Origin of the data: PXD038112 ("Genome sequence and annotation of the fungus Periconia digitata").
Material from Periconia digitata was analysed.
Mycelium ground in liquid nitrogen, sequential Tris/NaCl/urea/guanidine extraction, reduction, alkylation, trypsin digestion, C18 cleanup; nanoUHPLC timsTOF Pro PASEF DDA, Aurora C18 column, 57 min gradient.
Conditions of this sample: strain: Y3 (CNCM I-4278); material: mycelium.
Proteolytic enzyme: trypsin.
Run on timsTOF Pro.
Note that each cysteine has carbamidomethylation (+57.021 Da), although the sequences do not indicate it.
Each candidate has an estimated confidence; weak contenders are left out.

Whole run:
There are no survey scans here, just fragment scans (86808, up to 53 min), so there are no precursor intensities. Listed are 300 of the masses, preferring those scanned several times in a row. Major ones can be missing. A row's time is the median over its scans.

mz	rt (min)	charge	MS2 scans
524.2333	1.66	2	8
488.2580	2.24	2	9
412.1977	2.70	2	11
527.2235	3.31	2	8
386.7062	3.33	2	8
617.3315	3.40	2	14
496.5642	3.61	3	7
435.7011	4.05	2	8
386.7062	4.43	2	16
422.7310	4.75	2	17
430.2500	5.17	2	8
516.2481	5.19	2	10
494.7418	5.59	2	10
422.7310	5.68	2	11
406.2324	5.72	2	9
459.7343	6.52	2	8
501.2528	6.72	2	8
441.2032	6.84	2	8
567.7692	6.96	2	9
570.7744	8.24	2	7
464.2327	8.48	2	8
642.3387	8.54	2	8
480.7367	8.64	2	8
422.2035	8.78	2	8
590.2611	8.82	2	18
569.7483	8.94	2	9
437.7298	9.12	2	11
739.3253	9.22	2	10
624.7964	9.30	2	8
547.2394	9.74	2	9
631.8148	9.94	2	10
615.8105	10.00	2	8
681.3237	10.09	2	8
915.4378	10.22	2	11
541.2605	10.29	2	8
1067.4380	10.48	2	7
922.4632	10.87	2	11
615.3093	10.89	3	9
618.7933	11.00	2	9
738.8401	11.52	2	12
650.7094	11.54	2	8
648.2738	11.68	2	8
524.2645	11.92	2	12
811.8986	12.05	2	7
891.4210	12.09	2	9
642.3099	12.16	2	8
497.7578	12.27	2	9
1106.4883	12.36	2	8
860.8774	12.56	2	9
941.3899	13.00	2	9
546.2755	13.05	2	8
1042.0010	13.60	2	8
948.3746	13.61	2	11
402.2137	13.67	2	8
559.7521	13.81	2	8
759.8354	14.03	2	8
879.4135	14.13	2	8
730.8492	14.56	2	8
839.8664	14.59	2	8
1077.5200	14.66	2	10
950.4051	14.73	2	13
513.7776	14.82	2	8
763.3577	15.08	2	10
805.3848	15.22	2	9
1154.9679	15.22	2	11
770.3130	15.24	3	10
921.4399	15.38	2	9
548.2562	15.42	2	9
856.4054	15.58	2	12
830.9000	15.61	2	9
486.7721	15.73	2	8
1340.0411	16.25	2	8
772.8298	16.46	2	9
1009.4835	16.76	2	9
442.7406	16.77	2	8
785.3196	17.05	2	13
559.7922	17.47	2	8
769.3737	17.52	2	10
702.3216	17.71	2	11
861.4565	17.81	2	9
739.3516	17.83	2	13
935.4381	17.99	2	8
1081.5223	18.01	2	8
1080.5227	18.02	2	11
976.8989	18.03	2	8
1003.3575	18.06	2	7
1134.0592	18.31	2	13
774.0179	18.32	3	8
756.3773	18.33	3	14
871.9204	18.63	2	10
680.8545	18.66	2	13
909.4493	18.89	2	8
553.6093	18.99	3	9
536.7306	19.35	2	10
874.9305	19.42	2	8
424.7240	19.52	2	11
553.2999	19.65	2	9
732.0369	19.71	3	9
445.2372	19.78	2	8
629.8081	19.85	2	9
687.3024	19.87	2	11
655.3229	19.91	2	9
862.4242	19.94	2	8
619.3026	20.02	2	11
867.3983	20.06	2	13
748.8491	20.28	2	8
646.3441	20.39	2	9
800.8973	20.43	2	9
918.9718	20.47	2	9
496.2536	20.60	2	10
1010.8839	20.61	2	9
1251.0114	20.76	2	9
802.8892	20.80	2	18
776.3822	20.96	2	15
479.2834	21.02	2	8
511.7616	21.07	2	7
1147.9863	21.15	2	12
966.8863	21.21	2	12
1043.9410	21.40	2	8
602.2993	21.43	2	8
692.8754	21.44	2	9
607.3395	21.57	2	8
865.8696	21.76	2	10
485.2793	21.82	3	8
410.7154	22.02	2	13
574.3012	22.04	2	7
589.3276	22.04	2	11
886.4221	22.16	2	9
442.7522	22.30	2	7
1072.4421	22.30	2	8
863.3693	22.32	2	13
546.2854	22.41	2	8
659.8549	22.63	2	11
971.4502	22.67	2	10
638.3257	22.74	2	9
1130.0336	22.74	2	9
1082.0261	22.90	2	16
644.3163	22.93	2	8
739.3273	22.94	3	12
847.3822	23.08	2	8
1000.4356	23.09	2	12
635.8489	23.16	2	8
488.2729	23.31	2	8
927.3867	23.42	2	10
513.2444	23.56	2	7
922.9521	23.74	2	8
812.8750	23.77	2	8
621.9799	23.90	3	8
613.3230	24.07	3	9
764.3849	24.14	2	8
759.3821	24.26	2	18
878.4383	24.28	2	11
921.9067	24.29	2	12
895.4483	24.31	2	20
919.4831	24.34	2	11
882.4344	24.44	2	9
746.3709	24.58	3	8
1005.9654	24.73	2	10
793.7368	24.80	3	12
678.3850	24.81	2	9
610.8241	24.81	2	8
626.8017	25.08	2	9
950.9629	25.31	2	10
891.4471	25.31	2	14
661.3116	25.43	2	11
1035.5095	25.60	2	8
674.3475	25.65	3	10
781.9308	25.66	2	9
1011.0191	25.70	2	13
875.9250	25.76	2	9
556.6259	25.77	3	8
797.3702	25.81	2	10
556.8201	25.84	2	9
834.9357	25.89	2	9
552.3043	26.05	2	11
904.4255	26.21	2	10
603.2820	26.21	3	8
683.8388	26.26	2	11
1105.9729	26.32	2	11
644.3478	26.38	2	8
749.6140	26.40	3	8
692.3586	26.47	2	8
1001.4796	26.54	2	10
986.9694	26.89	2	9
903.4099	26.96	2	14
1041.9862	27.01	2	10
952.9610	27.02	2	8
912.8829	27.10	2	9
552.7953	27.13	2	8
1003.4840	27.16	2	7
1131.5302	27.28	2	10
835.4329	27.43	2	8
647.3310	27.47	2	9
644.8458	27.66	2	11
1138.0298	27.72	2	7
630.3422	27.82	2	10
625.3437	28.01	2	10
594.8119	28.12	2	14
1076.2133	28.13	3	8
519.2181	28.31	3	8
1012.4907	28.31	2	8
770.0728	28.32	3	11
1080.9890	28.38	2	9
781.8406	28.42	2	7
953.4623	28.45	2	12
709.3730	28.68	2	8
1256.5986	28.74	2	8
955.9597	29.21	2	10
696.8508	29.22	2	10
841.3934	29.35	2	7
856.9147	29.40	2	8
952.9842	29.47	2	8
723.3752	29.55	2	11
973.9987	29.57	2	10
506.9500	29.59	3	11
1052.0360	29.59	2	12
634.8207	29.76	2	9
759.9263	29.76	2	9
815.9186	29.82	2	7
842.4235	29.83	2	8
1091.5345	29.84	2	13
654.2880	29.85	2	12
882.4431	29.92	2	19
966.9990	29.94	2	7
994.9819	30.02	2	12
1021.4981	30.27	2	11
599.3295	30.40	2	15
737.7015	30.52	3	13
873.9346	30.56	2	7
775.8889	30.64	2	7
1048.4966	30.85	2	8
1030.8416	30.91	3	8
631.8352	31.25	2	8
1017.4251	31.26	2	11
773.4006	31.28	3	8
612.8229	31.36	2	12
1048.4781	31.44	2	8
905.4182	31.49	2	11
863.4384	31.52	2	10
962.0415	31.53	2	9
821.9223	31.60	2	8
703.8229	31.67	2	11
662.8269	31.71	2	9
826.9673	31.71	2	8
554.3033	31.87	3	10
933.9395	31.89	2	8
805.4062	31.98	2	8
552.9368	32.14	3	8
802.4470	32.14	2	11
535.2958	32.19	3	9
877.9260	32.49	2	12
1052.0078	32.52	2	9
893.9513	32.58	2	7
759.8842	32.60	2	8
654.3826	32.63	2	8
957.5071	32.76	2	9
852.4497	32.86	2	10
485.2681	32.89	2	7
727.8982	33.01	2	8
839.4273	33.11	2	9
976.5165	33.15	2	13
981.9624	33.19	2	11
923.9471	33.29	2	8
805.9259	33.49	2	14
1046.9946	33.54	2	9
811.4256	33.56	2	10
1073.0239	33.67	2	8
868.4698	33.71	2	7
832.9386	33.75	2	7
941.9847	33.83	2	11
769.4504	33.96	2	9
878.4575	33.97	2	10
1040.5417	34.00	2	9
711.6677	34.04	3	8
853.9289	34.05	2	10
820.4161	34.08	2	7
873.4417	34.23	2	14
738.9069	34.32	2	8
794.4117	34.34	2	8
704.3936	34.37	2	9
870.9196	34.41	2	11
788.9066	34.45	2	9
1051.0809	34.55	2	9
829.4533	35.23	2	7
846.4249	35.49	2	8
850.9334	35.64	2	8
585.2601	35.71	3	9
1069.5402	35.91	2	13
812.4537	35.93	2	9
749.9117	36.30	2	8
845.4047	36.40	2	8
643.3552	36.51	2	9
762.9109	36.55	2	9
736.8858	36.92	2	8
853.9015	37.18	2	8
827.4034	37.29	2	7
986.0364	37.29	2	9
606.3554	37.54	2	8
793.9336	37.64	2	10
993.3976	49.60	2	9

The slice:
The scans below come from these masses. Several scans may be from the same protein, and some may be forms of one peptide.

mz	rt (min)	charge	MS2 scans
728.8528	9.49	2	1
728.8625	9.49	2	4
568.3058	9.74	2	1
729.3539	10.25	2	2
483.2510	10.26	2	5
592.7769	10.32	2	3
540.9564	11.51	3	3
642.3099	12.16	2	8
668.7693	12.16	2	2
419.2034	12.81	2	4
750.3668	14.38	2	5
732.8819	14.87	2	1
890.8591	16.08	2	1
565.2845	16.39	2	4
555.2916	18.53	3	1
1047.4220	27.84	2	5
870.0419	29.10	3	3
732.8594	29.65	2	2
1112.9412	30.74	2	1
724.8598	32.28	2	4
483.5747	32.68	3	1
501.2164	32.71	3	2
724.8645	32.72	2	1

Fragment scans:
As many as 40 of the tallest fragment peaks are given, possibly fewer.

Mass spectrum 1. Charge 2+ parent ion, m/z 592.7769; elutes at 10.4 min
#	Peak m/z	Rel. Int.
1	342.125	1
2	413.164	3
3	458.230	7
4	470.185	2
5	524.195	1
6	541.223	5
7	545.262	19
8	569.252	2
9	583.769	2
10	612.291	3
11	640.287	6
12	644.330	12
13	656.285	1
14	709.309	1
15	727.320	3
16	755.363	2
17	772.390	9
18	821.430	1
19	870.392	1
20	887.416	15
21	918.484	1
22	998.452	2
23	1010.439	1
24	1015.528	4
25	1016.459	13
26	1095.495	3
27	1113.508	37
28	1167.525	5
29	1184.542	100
Proposed sequence: APEDQVSPADR
How sure: 99%
Source protein: Mitochondrial glyco protein (PDIGIT_LOCUS12127, A0A9W4XSG3)
Assignments: p+ = 1184.54, y10+ = 1113.51, y5+ = 545.26, y8+ = 887.42, y9+ = 1016.46, y6+ = 644.33, y7+ = 772.39, y4+ = 458.23, b6+ = 640.29, b5+ = 541.22, y10-H2O+ = 1095.50, b7+ = 727.32, b4+ = 413.16, a6+ = 612.29, PEDQV internal = 569.25, y7-NH3+ = 755.36, y9-H2O+ = 998.45, p-H2O++ = 583.77, PEDQ internal = 470.19, PED internal = 342.13, b7-H2O+ = 709.31, b10+ = 1010.44, y8-NH3+ = 870.39, PEDQVS internal = 656.29, b5-NH3+ = 524.20

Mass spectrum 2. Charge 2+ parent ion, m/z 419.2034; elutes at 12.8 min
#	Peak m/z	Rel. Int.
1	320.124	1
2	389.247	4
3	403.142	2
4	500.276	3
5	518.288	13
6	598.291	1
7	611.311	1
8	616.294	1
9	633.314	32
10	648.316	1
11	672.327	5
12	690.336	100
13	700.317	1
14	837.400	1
Proposed sequence: FGDETIR
How sure: 99%
Source protein: Mitochondrial glyco protein (PDIGIT_LOCUS12127, A0A9W4XSG3)
Assignments: y6+ = 690.34, y5+ = 633.31, y4+ = 518.29, y6-H2O+ = 672.33, y3+ = 389.25, y4-H2O+ = 500.28, GDET internal = 403.14, y5-NH3+ = 616.29, p+ = 837.40, b3+ = 320.12

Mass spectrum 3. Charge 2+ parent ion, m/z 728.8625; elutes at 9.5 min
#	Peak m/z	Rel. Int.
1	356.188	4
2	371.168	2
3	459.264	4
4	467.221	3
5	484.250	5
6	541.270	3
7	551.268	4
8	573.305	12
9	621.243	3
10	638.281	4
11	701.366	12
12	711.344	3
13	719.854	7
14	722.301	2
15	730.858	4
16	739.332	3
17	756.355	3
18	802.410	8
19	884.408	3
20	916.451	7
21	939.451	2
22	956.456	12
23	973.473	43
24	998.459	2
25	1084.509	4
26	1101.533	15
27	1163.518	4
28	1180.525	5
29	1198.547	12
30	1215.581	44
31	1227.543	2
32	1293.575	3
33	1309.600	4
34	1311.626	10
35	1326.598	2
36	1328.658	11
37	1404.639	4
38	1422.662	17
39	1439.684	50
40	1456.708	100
Proposed sequence: GAINQGNTQNGNIR
How sure: 99%
Source protein: Mitochondrial glyco protein (PDIGIT_LOCUS12127, A0A9W4XSG3)
Assignments: p+ = 1456.71, y11+ = 1215.58, y9+ = 973.47, y10+ = 1101.53, y9-NH3+ = 956.46, y6+ = 701.37, y11-NH3+ = 1198.55, y5+ = 573.31, y12+ = 1328.66, y12-NH3+ = 1311.63, y7+ = 802.41, p-H2O++ = 719.85, y8+ = 916.45, b5+ = 484.25, b4+ = 356.19, y10-NH3+ = 1084.51, y10++ = 551.27, b7-NH3+ = 638.28, y4+ = 459.26, b5-NH3+ = 467.22, b9+ = 884.41, b6+ = 541.27, b8+ = 756.36, b8-NH3+ = 739.33, b10+ = 998.46

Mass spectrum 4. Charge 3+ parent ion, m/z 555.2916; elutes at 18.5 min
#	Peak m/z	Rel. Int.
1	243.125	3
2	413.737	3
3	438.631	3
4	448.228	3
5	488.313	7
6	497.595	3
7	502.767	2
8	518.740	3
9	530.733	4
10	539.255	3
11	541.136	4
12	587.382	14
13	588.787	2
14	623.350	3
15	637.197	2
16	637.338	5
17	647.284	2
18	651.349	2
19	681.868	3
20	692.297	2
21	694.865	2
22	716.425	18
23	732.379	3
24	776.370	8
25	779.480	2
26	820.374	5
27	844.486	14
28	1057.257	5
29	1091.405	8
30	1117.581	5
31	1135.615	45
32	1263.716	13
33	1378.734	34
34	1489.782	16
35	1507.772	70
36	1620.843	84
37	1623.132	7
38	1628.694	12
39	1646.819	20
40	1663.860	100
Proposed sequence: (carb)-LEDKPGHQEVVLTR
How sure: 85%
Source protein: Mitochondrial glyco protein (PDIGIT_LOCUS12127, A0A9W4XSG3)
Assignments: p+ = 1663.86, y13+ = 1507.77, y10+ = 1135.62, y12+ = 1378.73, y6+ = 716.43, b13+ = 1489.78, y5+ = 587.38, y7+ = 844.49, y11+ = 1263.72, y4+ = 488.31, b9-NH3++ = 530.73, b9++ = 539.26, y7-H2O++ = 413.74, y11-H2O++ = 623.35, b12++ = 694.87, b10++ = 588.79

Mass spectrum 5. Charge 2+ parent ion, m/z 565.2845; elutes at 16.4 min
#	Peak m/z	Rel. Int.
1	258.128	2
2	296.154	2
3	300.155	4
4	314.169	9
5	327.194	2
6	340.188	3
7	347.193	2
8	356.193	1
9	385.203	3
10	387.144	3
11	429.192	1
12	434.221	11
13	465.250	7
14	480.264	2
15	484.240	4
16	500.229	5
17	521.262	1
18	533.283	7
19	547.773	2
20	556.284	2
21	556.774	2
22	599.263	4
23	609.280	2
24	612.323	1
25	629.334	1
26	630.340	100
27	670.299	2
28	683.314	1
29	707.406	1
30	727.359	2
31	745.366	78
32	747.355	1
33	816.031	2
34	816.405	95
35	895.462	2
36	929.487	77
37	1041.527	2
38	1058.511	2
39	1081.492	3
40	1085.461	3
Proposed sequence: AELADPVSAEK
How sure: 99%
Source protein: Mitochondrial glyco protein (PDIGIT_LOCUS12127, A0A9W4XSG3)
Assignments: y6+ = 630.34, y8+ = 816.41, y7+ = 745.37, y9+ = 929.49, y4+ = 434.22, b3+ = 314.17, y9++ = 465.25, y5+ = 533.28, b5+ = 500.23, PVSAE internal = 484.24, LAD internal = 300.16, b4+ = 385.20, p-NH3++ = 556.77, y7-H2O+ = 727.36, y3+ = 347.19, b3-H2O+ = 296.15, p-H2O++ = 556.28, ELAD internal = 429.19, y6-H2O+ = 612.32, y10-NH3++ = 521.26

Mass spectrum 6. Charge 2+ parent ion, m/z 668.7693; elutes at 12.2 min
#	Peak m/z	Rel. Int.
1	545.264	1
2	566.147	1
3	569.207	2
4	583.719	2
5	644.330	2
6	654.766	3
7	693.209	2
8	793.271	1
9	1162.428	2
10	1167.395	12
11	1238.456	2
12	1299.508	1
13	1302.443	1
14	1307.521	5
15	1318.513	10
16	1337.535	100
Proposed sequence: VAPEDQVSPADR, carrying an iron(III) ion in place of three protons (+52.911 Da) at an undetermined site
How sure: 40%
Source protein: Mitochondrial glyco protein (PDIGIT_LOCUS12127, A0A9W4XSG3), if the peptide is right
Assignments: y10++ = 583.72, y6+ = 644.33, b11+ = 1162.43, b6+ = 693.21, y5+ = 545.26

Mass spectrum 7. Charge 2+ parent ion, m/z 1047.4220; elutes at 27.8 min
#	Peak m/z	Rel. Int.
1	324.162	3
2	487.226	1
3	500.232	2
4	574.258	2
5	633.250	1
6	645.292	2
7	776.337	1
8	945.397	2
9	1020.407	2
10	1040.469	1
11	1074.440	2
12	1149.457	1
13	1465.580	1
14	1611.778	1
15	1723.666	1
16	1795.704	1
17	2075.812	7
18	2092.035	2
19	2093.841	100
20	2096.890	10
Proposed sequence: GELAEEFDEEGNEASYPAH
How sure: 90%
Source protein: Mitochondrial glyco protein (PDIGIT_LOCUS12127, A0A9W4XSG3)
Assignments: p+ = 2093.84, y3+ = 324.16, y10+ = 1074.44, b9+ = 1020.41, y5+ = 574.26, y9+ = 945.40, y6+ = 645.29, b5+ = 500.23, y13+ = 1465.58, b7+ = 776.34, y4+ = 487.23, y15+ = 1723.67, b10+ = 1149.46

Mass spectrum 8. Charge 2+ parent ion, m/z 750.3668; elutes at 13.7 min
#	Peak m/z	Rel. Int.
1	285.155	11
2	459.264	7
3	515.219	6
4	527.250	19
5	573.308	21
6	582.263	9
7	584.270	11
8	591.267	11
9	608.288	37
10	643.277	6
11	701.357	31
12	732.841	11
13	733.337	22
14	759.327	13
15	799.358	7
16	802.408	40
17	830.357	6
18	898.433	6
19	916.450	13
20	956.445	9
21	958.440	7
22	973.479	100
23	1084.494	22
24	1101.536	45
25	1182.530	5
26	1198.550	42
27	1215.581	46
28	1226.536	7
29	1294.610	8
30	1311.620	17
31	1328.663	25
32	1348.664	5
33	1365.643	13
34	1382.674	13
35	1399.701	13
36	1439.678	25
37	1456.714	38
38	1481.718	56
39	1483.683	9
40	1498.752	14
Compared with scan 3, the neutral mass is about 43.01 Da heavier. Recurring here: that scan's y5+, y6+, y7+, y8+, y9+, y10+, y11+ and y12+. Moved by the same mass: that scan's b5+ to 527.25, b6+ to 584.27, b8+ to 799.36.
Proposed sequence: (carb)-GAINQGNTQNGNIR
How sure: 90%
Source protein: Mitochondrial glyco protein (PDIGIT_LOCUS12127, A0A9W4XSG3)
Assignments: y9+ = 973.48, y11+ = 1215.58, y10+ = 1101.54, y11-NH3+ = 1198.55, y7+ = 802.41, y11++ = 608.29, y6+ = 701.36, y12+ = 1328.66, y10-NH3+ = 1084.49, y5+ = 573.31, b5+ = 527.25, y12-NH3+ = 1311.62, y13-NH3+ = 1382.67, y13+ = 1399.70, y8+ = 916.45, b6+ = 584.27, b3+ = 285.16, y9-NH3+ = 956.45, b8+ = 799.36, y4+ = 459.26, y8-H2O+ = 898.43

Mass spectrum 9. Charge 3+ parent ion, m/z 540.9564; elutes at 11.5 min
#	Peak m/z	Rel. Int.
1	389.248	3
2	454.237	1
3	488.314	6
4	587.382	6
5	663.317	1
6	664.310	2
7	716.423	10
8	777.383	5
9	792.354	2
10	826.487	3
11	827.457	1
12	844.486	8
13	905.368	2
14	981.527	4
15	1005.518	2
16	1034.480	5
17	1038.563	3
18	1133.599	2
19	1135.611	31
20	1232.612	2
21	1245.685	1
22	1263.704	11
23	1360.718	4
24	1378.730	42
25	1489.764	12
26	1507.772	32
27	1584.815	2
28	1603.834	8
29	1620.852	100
Compared with scan 4, the neutral mass is about 43.01 Da lighter. The peaks in common include scan 4's y4+, y5+, y6+, y7+, y10+, y11+, y12+ and y13+.
Proposed sequence: LEDKPGHQEVVLTR
How sure: 99%
Source protein: Mitochondrial glyco protein (PDIGIT_LOCUS12127, A0A9W4XSG3)
Assignments: p+ = 1620.85, y12+ = 1378.73, y13+ = 1507.77, y10+ = 1135.61, y13-H2O+ = 1489.76, y11+ = 1263.70, y6+ = 716.42, y7+ = 844.49, y5+ = 587.38, y4+ = 488.31, b7+ = 777.38, b9+ = 1034.48, y12-H2O+ = 1360.72, y9+ = 1038.56, y3+ = 389.25, b11+ = 1232.61, y7-NH3+ = 827.46, y11-H2O+ = 1245.69

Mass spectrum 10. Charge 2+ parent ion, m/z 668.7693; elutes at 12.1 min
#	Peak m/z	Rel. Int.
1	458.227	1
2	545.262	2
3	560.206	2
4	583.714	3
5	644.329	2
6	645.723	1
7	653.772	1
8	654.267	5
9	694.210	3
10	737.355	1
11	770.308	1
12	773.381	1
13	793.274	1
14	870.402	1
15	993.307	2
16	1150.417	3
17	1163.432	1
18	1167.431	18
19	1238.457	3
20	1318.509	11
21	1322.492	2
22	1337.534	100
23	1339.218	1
Proposed sequence: VAPEDQVSPADR and an iron(III) ion in place of three protons (+52.911 Da), position not fixed by the fragments
How sure: 40%
Source protein: Mitochondrial glyco protein (PDIGIT_LOCUS12127, A0A9W4XSG3), if the peptide is right
Assignments: y10++ = 583.71, y5+ = 545.26, y6+ = 644.33, y4+ = 458.23, y8-NH3+ = 870.40

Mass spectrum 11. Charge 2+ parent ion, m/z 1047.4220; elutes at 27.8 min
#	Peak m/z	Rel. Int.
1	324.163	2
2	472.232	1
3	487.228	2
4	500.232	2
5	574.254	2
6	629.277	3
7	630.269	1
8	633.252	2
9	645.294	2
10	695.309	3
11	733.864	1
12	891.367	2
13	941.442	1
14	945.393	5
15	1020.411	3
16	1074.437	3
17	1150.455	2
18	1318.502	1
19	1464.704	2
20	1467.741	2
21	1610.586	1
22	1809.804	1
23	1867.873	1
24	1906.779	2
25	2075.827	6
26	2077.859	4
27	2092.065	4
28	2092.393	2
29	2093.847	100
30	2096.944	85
The same precursor as scan 7 and at about the same time. Shared peaks include scan 7's b5+, b9+, y3+, y4+, y5+, y6+, y9+ and y10+.
Proposed sequence: GELAEEFDEEGNEASYPAH
How sure: 90%
Source protein: Mitochondrial glyco protein (PDIGIT_LOCUS12127, A0A9W4XSG3)
Assignments: p+ = 2093.85, y9+ = 945.39, b6+ = 629.28, b9+ = 1020.41, y10+ = 1074.44, b8+ = 891.37, y4+ = 487.23, b5+ = 500.23, y3+ = 324.16, y6+ = 645.29, y5+ = 574.25, y12+ = 1318.50

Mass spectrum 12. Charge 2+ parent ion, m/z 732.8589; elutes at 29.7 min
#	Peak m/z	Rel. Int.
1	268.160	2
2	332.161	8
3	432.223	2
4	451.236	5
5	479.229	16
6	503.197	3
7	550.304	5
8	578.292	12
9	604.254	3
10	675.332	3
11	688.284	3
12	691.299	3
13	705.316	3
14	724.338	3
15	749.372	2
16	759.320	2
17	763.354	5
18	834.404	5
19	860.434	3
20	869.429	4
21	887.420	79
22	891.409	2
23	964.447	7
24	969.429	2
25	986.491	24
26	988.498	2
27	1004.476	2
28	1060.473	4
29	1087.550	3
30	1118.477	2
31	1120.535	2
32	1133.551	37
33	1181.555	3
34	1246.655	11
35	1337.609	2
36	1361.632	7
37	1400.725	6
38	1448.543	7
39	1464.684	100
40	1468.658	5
Proposed sequence: M(ox)ALFVPDYIDHK
How sure: 90%
Source protein: Mitochondrial glyco protein (PDIGIT_LOCUS12127, A0A9W4XSG3)
Assignments: y7+ = 887.42, y9+ = 1133.55, y8+ = 986.49, b4+ = 479.23, b5+ = 578.29, y10+ = 1246.66, b3+ = 332.16, a5+ = 550.30, a4+ = 451.24, y7-H2O+ = 869.43, PDYID internal = 604.25, y5+ = 675.33, b10+ = 1181.56, p-NH3++ = 724.34

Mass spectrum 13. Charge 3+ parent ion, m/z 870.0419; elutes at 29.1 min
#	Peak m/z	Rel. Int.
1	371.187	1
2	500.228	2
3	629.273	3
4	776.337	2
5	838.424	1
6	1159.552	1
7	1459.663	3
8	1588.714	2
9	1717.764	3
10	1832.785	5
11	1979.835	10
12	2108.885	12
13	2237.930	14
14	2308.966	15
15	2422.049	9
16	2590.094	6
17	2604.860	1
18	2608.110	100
Compared with scan 7, this peptide measures about 514.27 Da heavier. Recurring here: scan 7's b5+ and b7+. Shifted by that mass: scan 7's y3+ to 838.42 (y7+ here), y6+ to 1159.55 (y10+ here), y9+ to 1459.66 (y13+ here), y10+ to 1588.71 (y14+ here), y13+ to 1979.84 (y17+ here).
Proposed sequence: GELAEEFDEEGNEASYPAHMNIR
How sure: 99%
Source protein: Mitochondrial glyco protein (PDIGIT_LOCUS12127, A0A9W4XSG3)
Assignments: p+ = 2608.11, y20+ = 2308.97, y19+ = 2237.93, y18+ = 2108.89, y17+ = 1979.84, y21+ = 2422.05, y16+ = 1832.79, y13+ = 1459.66, y15+ = 1717.76, b6+ = 629.27, y14+ = 1588.71, b7+ = 776.34, b5+ = 500.23, y7+ = 838.42, y10+ = 1159.55, b4+ = 371.19

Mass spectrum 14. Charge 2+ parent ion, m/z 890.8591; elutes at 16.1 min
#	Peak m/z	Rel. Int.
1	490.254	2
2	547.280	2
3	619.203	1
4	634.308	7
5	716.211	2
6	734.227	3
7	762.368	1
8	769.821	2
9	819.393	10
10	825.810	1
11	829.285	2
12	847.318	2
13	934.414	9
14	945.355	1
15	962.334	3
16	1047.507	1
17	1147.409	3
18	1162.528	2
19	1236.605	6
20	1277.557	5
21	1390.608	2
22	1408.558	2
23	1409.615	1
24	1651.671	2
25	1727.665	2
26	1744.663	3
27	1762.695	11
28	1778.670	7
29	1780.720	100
Proposed sequence: ENEMDDLDGQSGGANTK
How sure: 99%
Source protein: Mitochondrial glyco protein (PDIGIT_LOCUS12127, A0A9W4XSG3)
Assignments: p+ = 1780.72, y9+ = 819.39, y10+ = 934.41, y7+ = 634.31, y13+ = 1277.56, b10+ = 1147.41, b6+ = 734.23, b8+ = 962.33, b7-H2O+ = 829.29, y12+ = 1162.53, b6-H2O+ = 716.21, b7+ = 847.32, y16+ = 1651.67, y5+ = 490.25, y6+ = 547.28, y14-H2O+ = 1390.61, y11+ = 1047.51, b5+ = 619.20, y8+ = 762.37

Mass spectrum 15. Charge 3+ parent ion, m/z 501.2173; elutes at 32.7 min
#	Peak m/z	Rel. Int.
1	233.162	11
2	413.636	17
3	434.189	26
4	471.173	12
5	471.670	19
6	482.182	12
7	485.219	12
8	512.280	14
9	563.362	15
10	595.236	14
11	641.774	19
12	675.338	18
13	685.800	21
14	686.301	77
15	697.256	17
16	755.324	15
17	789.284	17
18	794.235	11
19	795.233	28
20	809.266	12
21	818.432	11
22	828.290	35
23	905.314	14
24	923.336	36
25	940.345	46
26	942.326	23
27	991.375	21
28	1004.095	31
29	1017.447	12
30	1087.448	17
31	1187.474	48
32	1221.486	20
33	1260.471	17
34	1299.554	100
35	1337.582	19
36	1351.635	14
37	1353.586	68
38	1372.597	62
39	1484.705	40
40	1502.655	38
Proposed sequence: MALFVPDYIDHK with an iron(III) ion in place of three protons (+52.911 Da); the site is not settled
How sure: 40%
Source protein: Mitochondrial glyco protein (PDIGIT_LOCUS12127, A0A9W4XSG3), if the peptide is right
Assignments: y10+ = 1299.55, y7+ = 940.35, y11++ = 685.80, y10-NH3++ = 641.77, y5+ = 675.34, y6-NH3++ = 413.64, y4+ = 512.28

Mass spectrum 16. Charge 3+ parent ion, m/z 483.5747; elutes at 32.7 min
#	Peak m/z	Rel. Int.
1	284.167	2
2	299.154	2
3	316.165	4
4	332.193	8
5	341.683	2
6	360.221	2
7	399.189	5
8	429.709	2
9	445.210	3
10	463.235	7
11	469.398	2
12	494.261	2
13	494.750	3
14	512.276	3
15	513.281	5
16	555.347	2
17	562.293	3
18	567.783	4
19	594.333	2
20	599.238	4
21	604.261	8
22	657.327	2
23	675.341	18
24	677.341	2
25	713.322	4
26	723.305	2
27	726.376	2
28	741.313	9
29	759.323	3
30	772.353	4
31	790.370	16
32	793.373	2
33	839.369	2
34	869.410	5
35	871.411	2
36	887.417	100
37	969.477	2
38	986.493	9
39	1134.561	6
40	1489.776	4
Compared with scan 12, this peptide measures about 16.00 Da lighter. The peaks in common include that scan's y5+, y7+ and y8+. Moved by the same mass: that scan's b3+ to 316.17, b4+ to 463.24, b5+ to 562.29.
Proposed sequence: MALFVPDYIDHK
How sure: 99%
Source protein: Mitochondrial glyco protein (PDIGIT_LOCUS12127, A0A9W4XSG3)
Assignments: y7+ = 887.42, y5+ = 675.34, y6+ = 790.37, PDYIDH internal = 741.31, y8+ = 986.49, ALF internal = 332.19, b4+ = 463.24, y7-H2O+ = 869.41, y3+ = 399.19, b3+ = 316.17, y6-H2O+ = 772.35, y4+ = 512.28, b5+ = 562.29, y2+ = 284.17, y8-NH3+ = 969.48, y5-H2O+ = 657.33, y4-H2O+ = 494.26

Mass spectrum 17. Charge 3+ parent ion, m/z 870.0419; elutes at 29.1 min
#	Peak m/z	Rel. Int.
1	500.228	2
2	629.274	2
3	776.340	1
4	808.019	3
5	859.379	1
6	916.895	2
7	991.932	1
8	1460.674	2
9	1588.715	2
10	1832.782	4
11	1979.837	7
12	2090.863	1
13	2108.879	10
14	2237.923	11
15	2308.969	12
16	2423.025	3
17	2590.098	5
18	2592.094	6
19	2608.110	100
The same precursor as scan 13 and at about the same time. The peaks in common include that scan's b6+, b7+, y14+, y16+, y17+, y18+, y19+ and y20+.
Proposed sequence: GELAEEFDEEGNEASYPAHMNIR
How sure: 90%
Source protein: Mitochondrial glyco protein (PDIGIT_LOCUS12127, A0A9W4XSG3)
Assignments: p+ = 2608.11, y20+ = 2308.97, y19+ = 2237.92, y18+ = 2108.88, y17+ = 1979.84, y16+ = 1832.78, y21+++ = 808.02, b6+ = 629.27, y16++ = 916.90, b5+ = 500.23, y14+ = 1588.72, b7+ = 776.34, y18-H2O+ = 2090.86, y15++ = 859.38

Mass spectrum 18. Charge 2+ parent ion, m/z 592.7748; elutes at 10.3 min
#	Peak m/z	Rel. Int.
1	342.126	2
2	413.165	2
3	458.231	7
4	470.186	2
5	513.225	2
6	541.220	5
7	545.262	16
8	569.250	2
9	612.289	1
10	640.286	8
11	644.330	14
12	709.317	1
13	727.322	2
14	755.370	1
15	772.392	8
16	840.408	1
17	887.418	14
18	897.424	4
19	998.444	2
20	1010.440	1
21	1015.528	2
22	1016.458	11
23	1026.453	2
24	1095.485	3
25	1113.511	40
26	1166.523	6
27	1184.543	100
The same precursor as scan 1 and at about the same time. Recurring here: scan 1's b10+, y4+, y5+, y6+, y7+, y8+, y9+ and y10+.
Proposed sequence: APEDQVSPADR
How sure: 99%
Source protein: Mitochondrial glyco protein (PDIGIT_LOCUS12127, A0A9W4XSG3)
Assignments: p+ = 1184.54, y10+ = 1113.51, y5+ = 545.26, y6+ = 644.33, y8+ = 887.42, y9+ = 1016.46, b6+ = 640.29, y7+ = 772.39, y4+ = 458.23, b5+ = 541.22, y10-H2O+ = 1095.49, b7+ = 727.32, b4+ = 413.17, PEDQV internal = 569.25, a5+ = 513.23, PEDQ internal = 470.19, y9-H2O+ = 998.44, PED internal = 342.13, y7-NH3+ = 755.37, b7-H2O+ = 709.32, b10+ = 1010.44

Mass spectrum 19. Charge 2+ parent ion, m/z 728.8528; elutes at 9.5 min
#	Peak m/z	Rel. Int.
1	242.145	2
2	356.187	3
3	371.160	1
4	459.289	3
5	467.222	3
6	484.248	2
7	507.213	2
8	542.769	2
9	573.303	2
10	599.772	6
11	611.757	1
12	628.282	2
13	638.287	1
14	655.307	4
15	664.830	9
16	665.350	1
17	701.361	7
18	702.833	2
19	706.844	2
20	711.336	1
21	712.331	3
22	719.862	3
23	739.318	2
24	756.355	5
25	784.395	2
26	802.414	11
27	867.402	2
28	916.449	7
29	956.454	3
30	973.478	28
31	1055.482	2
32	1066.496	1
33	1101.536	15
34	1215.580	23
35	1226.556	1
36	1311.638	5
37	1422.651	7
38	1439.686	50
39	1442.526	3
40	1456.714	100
The same precursor as scan 3 and at about the same time. Shared peaks include scan 3's b8+, y5+, y6+, y7+, y8+, y9+, y10+ and y11+.
Proposed sequence: GAINQGNTQNGNIR
How sure: 99%
Source protein: Mitochondrial glyco protein (PDIGIT_LOCUS12127, A0A9W4XSG3)
Assignments: p+ = 1456.71, y9+ = 973.48, y11+ = 1215.58, y10+ = 1101.54, y7+ = 802.41, y12++ = 664.83, y6+ = 701.36, y8+ = 916.45, y11-NH3++ = 599.77, b8+ = 756.36, y12-NH3+ = 1311.64, b7+ = 655.31, b4+ = 356.19, b5-NH3+ = 467.22, p-H2O++ = 719.86, y9-NH3+ = 956.45, b9-NH3+ = 867.40, y5+ = 573.30, b8-NH3+ = 739.32, b3+ = 242.15, b5+ = 484.25, b11+ = 1055.48, y7-H2O+ = 784.40, b7-NH3+ = 638.29

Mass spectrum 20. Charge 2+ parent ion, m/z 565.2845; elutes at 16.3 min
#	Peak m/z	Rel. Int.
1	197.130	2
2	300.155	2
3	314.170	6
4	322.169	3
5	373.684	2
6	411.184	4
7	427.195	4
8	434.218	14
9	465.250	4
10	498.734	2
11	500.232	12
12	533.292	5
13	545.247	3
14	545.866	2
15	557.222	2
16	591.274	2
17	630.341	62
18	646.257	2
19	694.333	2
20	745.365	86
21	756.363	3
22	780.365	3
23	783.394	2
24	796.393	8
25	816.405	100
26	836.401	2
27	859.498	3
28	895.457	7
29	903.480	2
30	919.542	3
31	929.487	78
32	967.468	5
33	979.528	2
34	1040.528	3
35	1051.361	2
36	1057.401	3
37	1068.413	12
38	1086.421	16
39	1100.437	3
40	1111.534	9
The same precursor as scan 5 and at about the same time. The peaks in common include scan 5's b5+, y4+, y5+, y6+, y7+, y8+, y9+ and y9++.
Proposed sequence: AELADPVSAEK
How sure: 99%
Source protein: Mitochondrial glyco protein (PDIGIT_LOCUS12127, A0A9W4XSG3)
Assignments: y8+ = 816.41, y7+ = 745.37, y9+ = 929.49, y6+ = 630.34, y4+ = 434.22, b5+ = 500.23, b3+ = 314.17, y5+ = 533.29, y9++ = 465.25, y10-H2O+ = 1040.53, b8+ = 783.39, b9-H2O+ = 836.40, LAD internal = 300.16

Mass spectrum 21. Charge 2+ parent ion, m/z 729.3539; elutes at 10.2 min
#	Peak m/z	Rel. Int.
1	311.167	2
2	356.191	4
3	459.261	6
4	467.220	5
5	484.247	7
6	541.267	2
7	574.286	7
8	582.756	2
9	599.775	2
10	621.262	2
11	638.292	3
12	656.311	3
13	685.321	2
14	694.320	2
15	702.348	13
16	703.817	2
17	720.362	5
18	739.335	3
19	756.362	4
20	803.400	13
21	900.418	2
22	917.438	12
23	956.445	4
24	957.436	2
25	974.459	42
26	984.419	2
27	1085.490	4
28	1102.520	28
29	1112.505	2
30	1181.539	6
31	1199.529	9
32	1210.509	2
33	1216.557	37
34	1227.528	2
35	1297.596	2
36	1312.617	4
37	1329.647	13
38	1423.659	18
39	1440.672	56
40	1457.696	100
Relative to scan 3, the neutral mass is about 0.98 Da heavier. The peaks in common include scan 3's b4+, b5+, b6+, b8+ and y4+. Shifted by that mass: that scan's y5+ to 574.29, y6+ to 702.35, y7+ to 803.40, y8+ to 917.44, y9+ to 974.46.
Proposed sequence: GAINQGNTQN(deam)GNIR
How sure: 98%
Source protein: Mitochondrial glyco protein (PDIGIT_LOCUS12127, A0A9W4XSG3)
Assignments: p+ = 1457.70, y9+ = 974.46, y11+ = 1216.56, y10+ = 1102.52, y6+ = 702.35, y7+ = 803.40, y12+ = 1329.65, y8+ = 917.44, y11-NH3+ = 1199.53, b5+ = 484.25, y5+ = 574.29, y4+ = 459.26, b5-NH3+ = 467.22, p-H2O++ = 720.36, y10-NH3+ = 1085.49, y12-NH3+ = 1312.62, b4+ = 356.19, b8+ = 756.36, y9-H2O+ = 956.45, y12-H2O++ = 656.31, b8-NH3+ = 739.34, b7-NH3+ = 638.29, y11-H2O++ = 599.78, y8-NH3+ = 900.42, y6-NH3+ = 685.32, y9-NH3+ = 957.44, b6+ = 541.27

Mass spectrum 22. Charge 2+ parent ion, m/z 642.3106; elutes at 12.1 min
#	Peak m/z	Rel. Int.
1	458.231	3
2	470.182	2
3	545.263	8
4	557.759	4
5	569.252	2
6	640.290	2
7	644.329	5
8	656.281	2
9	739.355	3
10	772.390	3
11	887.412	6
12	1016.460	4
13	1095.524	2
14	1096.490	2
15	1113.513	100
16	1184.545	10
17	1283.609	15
Against scan 1, this peptide measures about 99.07 Da heavier. Shared peaks include that scan's y4+, y5+, y6+, y7+, y8+, y9+ and y10+. Shifted by that mass: scan 1's b5+ to 640.29 (b6+ here), b6+ to 739.36 (b7+ here).
Proposed sequence: VAPEDQVSPADR
How sure: 99%
Source protein: Mitochondrial glyco protein (PDIGIT_LOCUS12127, A0A9W4XSG3)
Assignments: y10+ = 1113.51, p+ = 1283.61, y11+ = 1184.55, y5+ = 545.26, y8+ = 887.41, y6+ = 644.33, y9+ = 1016.46, y7+ = 772.39, b7+ = 739.36, y4+ = 458.23, PEDQV internal = 569.25, PEDQ internal = 470.18, b6+ = 640.29, PEDQVS internal = 656.28, y10-NH3+ = 1096.49

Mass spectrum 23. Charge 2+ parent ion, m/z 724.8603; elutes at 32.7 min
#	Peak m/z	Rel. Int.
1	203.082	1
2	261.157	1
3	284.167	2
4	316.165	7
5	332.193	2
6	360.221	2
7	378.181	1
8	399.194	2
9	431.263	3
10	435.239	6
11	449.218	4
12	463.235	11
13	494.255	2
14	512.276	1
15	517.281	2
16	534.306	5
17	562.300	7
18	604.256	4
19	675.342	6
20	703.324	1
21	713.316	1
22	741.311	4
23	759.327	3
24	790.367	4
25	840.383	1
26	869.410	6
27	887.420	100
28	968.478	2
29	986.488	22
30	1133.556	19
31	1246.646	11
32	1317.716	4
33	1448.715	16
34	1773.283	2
Same neutral mass as scan 16, at another charge and at about the same time. Recurring here: scan 16's b5+, y2+, y3+, y4+, y5+, y6+, y7+ and y8+.
Proposed sequence: MALFVPDYIDHK
How sure: 99%
Source protein: Mitochondrial glyco protein (PDIGIT_LOCUS12127, A0A9W4XSG3)
Assignments: y7+ = 887.42, y8+ = 986.49, y9+ = 1133.56, p+ = 1448.72, b4+ = 463.24, y10+ = 1246.65, b3+ = 316.17, b5+ = 562.30, y5+ = 675.34, y7-H2O+ = 869.41, a4+ = 435.24, a5+ = 534.31, PDYIDH internal = 741.31, PDYID internal = 604.26, y6+ = 790.37, ALFV internal = 431.26, ALF internal = 332.19, y3+ = 399.19, y2+ = 284.17, y8-H2O+ = 968.48, y4+ = 512.28, LF internal = 261.16, b2+ = 203.08

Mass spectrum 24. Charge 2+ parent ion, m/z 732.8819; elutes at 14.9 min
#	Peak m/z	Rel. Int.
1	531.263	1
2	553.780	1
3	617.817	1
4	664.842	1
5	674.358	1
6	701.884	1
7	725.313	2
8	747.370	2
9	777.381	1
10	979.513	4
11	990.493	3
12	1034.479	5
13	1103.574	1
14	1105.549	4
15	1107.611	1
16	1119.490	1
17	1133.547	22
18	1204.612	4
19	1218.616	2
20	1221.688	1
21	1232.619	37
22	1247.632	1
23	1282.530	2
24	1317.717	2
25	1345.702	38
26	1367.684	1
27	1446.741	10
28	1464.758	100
Relative to scan 9, the neutral mass is about 156.10 Da lighter. Shared peaks include that scan's b7+, b9+ and b11+. Shifted by that mass: that scan's y10+ to 979.51 (y9+ here), y11+ to 1107.61 (y10+ here).
Proposed sequence: LEDKPGHQEVVLT
How sure: 99%
Source protein: Mitochondrial glyco protein (PDIGIT_LOCUS12127, A0A9W4XSG3)
Assignments: p+ = 1464.76, b12+ = 1345.70, b11+ = 1232.62, b10+ = 1133.55, b9+ = 1034.48, y11-H2O+ = 1204.61, y9+ = 979.51, a10+ = 1105.55, b12-NH3++ = 664.84, y10+ = 1107.61, b7+ = 777.38

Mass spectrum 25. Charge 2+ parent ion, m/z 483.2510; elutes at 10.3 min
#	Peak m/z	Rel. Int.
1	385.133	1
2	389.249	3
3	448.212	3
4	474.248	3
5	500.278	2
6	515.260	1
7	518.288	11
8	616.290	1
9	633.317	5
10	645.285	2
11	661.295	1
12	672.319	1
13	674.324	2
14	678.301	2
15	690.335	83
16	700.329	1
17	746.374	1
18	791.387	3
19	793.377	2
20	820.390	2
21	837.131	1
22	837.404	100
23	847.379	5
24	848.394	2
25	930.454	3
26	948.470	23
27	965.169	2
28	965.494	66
Compared with scan 2, the neutral mass is about 128.10 Da heavier. The peaks in common include scan 2's y3+, y4+, y5+ and y6+. Moved by the same mass: scan 2's b3+ to 448.21 (b4+ here).
Proposed sequence: KFGDETIR
How sure: 99%
Source protein: Mitochondrial glyco protein (PDIGIT_LOCUS12127, A0A9W4XSG3)
Assignments: y7+ = 837.40, y6+ = 690.34, p+ = 965.49, y4+ = 518.29, y5+ = 633.32, b4+ = 448.21, p-H2O++ = 474.25, y3+ = 389.25, b7+ = 791.39, b6+ = 678.30, y4-H2O+ = 500.28, y5-NH3+ = 616.29, y6-H2O+ = 672.32

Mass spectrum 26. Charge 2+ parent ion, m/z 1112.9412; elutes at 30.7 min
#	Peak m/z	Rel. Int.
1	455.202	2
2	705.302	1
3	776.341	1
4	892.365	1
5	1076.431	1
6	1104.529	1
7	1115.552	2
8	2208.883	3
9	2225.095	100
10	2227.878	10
Compared with scan 7, the neutral mass is about 131.04 Da heavier. Recurring here: that scan's b7+. Shifted by that mass: that scan's y3+ to 455.20 (y4+ here), y5+ to 705.30 (y6+ here), y9+ to 1076.43 (y10+ here).
Proposed sequence: GELAEEFDEEGNEASYPAHM
How sure: 60%
Source protein: Mitochondrial glyco protein (PDIGIT_LOCUS12127, A0A9W4XSG3), if the peptide is right
Assignments: y4+ = 455.20, y6+ = 705.30, b7+ = 776.34, y10+ = 1076.43

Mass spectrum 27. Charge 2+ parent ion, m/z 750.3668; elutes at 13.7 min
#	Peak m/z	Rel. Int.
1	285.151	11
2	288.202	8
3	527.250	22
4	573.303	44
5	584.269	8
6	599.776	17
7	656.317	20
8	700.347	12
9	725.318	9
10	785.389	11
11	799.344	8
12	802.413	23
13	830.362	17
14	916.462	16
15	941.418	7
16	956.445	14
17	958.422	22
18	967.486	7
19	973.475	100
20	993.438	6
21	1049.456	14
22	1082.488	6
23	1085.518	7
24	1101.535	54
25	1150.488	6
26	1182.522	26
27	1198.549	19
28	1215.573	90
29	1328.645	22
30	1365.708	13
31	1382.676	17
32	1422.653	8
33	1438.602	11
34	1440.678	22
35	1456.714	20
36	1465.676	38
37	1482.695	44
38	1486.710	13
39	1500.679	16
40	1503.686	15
The same precursor as scan 8 and at about the same time. Recurring here: that scan's b6+, y5+, y7+, y8+, y9+, y10+, y11+ and y12+.
Proposed sequence: (carb)-GAINQGNTQNGNIR
How sure: 85%
Source protein: Mitochondrial glyco protein (PDIGIT_LOCUS12127, A0A9W4XSG3)
Assignments: y9+ = 973.48, y11+ = 1215.57, y10+ = 1101.54, y5+ = 573.30, y7+ = 802.41, y12+ = 1328.65, b5+ = 527.25, y12-NH3++ = 656.32, y11-NH3+ = 1198.55, y11-NH3++ = 599.78, y13-NH3+ = 1382.68, y8+ = 916.46, y9-NH3+ = 956.45, y13++ = 700.35, b3+ = 285.15, y7-NH3+ = 785.39, b6+ = 584.27, y2+ = 288.20

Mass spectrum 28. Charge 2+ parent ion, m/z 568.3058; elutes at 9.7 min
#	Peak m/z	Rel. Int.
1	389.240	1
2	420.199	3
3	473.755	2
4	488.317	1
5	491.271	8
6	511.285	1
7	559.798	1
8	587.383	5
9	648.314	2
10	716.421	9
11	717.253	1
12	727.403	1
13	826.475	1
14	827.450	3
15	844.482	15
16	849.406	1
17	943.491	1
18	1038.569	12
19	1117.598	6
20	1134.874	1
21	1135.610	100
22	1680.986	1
Compared with scan 9, this peptide measures about 485.25 Da lighter. Shared peaks include scan 9's y4+, y5+, y6+, y7+ and y9+.
Proposed sequence: PGHQEVVLTR
How sure: 99%
Source protein: Mitochondrial glyco protein (PDIGIT_LOCUS12127, A0A9W4XSG3)
Assignments: p+ = 1135.61, y7+ = 844.48, y9+ = 1038.57, y6+ = 716.42, y8++ = 491.27, y5+ = 587.38, y7-NH3+ = 827.45, b4+ = 420.20, b6+ = 648.31, y9-NH3++ = 511.29, y7-H2O+ = 826.48, p-NH3++ = 559.80, y4+ = 488.32, b9-H2O+ = 943.49

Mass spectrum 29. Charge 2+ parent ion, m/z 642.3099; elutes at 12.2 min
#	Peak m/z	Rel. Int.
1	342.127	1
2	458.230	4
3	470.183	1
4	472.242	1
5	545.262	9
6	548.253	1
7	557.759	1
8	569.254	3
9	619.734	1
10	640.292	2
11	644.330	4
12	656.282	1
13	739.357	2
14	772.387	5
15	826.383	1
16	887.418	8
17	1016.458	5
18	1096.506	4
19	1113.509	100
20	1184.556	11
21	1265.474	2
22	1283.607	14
The same precursor as scan 22 and at about the same time. The peaks in common include that scan's y4+, y5+, y6+, y7+, y8+, y9+, y10+ and y11+.
Proposed sequence: VAPEDQVSPADR
How sure: 99%
Source protein: Mitochondrial glyco protein (PDIGIT_LOCUS12127, A0A9W4XSG3)
Assignments: y10+ = 1113.51, p+ = 1283.61, y11+ = 1184.56, y5+ = 545.26, y8+ = 887.42, y9+ = 1016.46, y7+ = 772.39, y6+ = 644.33, y4+ = 458.23, PEDQV internal = 569.25, b7+ = 739.36, b6+ = 640.29, PED internal = 342.13, b8+ = 826.38, y10-H2O++ = 548.25, PEDQVS internal = 656.28, PEDQ internal = 470.18

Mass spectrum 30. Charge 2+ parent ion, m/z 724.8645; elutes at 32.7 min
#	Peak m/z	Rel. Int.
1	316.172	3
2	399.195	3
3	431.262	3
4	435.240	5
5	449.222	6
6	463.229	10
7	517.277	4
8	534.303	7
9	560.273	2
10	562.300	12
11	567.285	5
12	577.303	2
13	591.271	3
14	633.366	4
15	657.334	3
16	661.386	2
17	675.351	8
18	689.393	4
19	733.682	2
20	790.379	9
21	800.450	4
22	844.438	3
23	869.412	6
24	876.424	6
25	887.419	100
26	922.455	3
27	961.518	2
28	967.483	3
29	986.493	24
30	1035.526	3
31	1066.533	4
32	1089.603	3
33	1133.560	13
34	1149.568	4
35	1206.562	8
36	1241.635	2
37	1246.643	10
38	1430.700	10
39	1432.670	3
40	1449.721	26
The same precursor as scan 23 and at about the same time. Recurring here: scan 23's b5+, y3+, y5+, y6+, y7+, y8+, y9+ and y10+.
Proposed sequence: MALFVPDYIDHK
How sure: 99%
Source protein: Mitochondrial glyco protein (PDIGIT_LOCUS12127, A0A9W4XSG3)
Assignments: y7+ = 887.42, y8+ = 986.49, y9+ = 1133.56, b5+ = 562.30, y10+ = 1246.64, b4+ = 463.23, y6+ = 790.38, y5+ = 675.35, y7-H2O+ = 869.41, a4+ = 435.24, y9++ = 567.29, b3+ = 316.17, y3+ = 399.20, ALFV internal = 431.26, y5-H2O+ = 657.33

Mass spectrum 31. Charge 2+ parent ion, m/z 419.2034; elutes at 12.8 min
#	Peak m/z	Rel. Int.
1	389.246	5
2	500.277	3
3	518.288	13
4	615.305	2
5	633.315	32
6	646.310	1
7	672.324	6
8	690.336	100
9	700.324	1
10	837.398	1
The same precursor as scan 2 and at about the same time. Recurring here: that scan's y3+, y4+, y5+ and y6+.
Proposed sequence: FGDETIR
How sure: 99%
Source protein: Mitochondrial glyco protein (PDIGIT_LOCUS12127, A0A9W4XSG3)
Assignments: y6+ = 690.34, y5+ = 633.32, y4+ = 518.29, y6-H2O+ = 672.32, y3+ = 389.25, y4-H2O+ = 500.28, y5-H2O+ = 615.31

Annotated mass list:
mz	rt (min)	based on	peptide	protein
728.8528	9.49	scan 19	GAINQGNTQNGNIR	Mitochondrial glyco protein (A0A9W4XSG3)
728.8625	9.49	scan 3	GAINQGNTQNGNIR	Mitochondrial glyco protein (A0A9W4XSG3)
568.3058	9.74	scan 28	PGHQEVVLTR	Mitochondrial glyco protein (A0A9W4XSG3)
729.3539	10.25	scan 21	GAINQGNTQN(deam)GNIR	Mitochondrial glyco protein (A0A9W4XSG3)
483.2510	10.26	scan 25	KFGDETIR	Mitochondrial glyco protein (A0A9W4XSG3)
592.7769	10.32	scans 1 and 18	APEDQVSPADR	Mitochondrial glyco protein (A0A9W4XSG3)
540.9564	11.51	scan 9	LEDKPGHQEVVLTR	Mitochondrial glyco protein (A0A9W4XSG3)
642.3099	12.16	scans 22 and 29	VAPEDQVSPADR	Mitochondrial glyco protein (A0A9W4XSG3)
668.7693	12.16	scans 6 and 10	VAPEDQVSPADR, carrying an iron(III) ion in place of three protons (+52.911 Da) at an undetermined site (only a guess)	Mitochondrial glyco protein (A0A9W4XSG3), if the peptide is right
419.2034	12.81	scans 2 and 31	FGDETIR	Mitochondrial glyco protein (A0A9W4XSG3)
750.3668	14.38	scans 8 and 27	(carb)-GAINQGNTQNGNIR	Mitochondrial glyco protein (A0A9W4XSG3)
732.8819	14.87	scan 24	LEDKPGHQEVVLT	Mitochondrial glyco protein (A0A9W4XSG3)
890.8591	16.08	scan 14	ENEMDDLDGQSGGANTK	Mitochondrial glyco protein (A0A9W4XSG3)
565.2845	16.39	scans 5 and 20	AELADPVSAEK	Mitochondrial glyco protein (A0A9W4XSG3)
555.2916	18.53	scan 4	(carb)-LEDKPGHQEVVLTR	Mitochondrial glyco protein (A0A9W4XSG3)
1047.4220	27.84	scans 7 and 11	GELAEEFDEEGNEASYPAH	Mitochondrial glyco protein (A0A9W4XSG3)
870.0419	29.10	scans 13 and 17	GELAEEFDEEGNEASYPAHMNIR	Mitochondrial glyco protein (A0A9W4XSG3)
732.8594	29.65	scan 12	M(ox)ALFVPDYIDHK	Mitochondrial glyco protein (A0A9W4XSG3)
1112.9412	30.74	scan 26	GELAEEFDEEGNEASYPAHM (uncertain)	Mitochondrial glyco protein (A0A9W4XSG3), if the peptide is right
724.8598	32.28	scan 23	MALFVPDYIDHK	Mitochondrial glyco protein (A0A9W4XSG3)
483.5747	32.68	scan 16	MALFVPDYIDHK	Mitochondrial glyco protein (A0A9W4XSG3)
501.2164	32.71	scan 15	MALFVPDYIDHK with an iron(III) ion in place of three protons (+52.911 Da) (unlocalised) (only a guess)	Mitochondrial glyco protein (A0A9W4XSG3), if the peptide is right
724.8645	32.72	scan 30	MALFVPDYIDHK	Mitochondrial glyco protein (A0A9W4XSG3)

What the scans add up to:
- Scans 1, 2, 3, 4, 5, 7, 8, 9, 11, 12, 13, 14, 16, 17, 18, 19, 20, 21, 22, 23, 24, 25, 27, 28, 29, 30 and 31: 13 peptides of Mitochondrial glyco protein (PDIGIT_LOCUS12127, A0A9W4XSG3). These scans cover residues 101-122, 145-210, 241-251 and 288-299 of its 316 residues. Scans 6, 10, 15 and 26 may belong here too.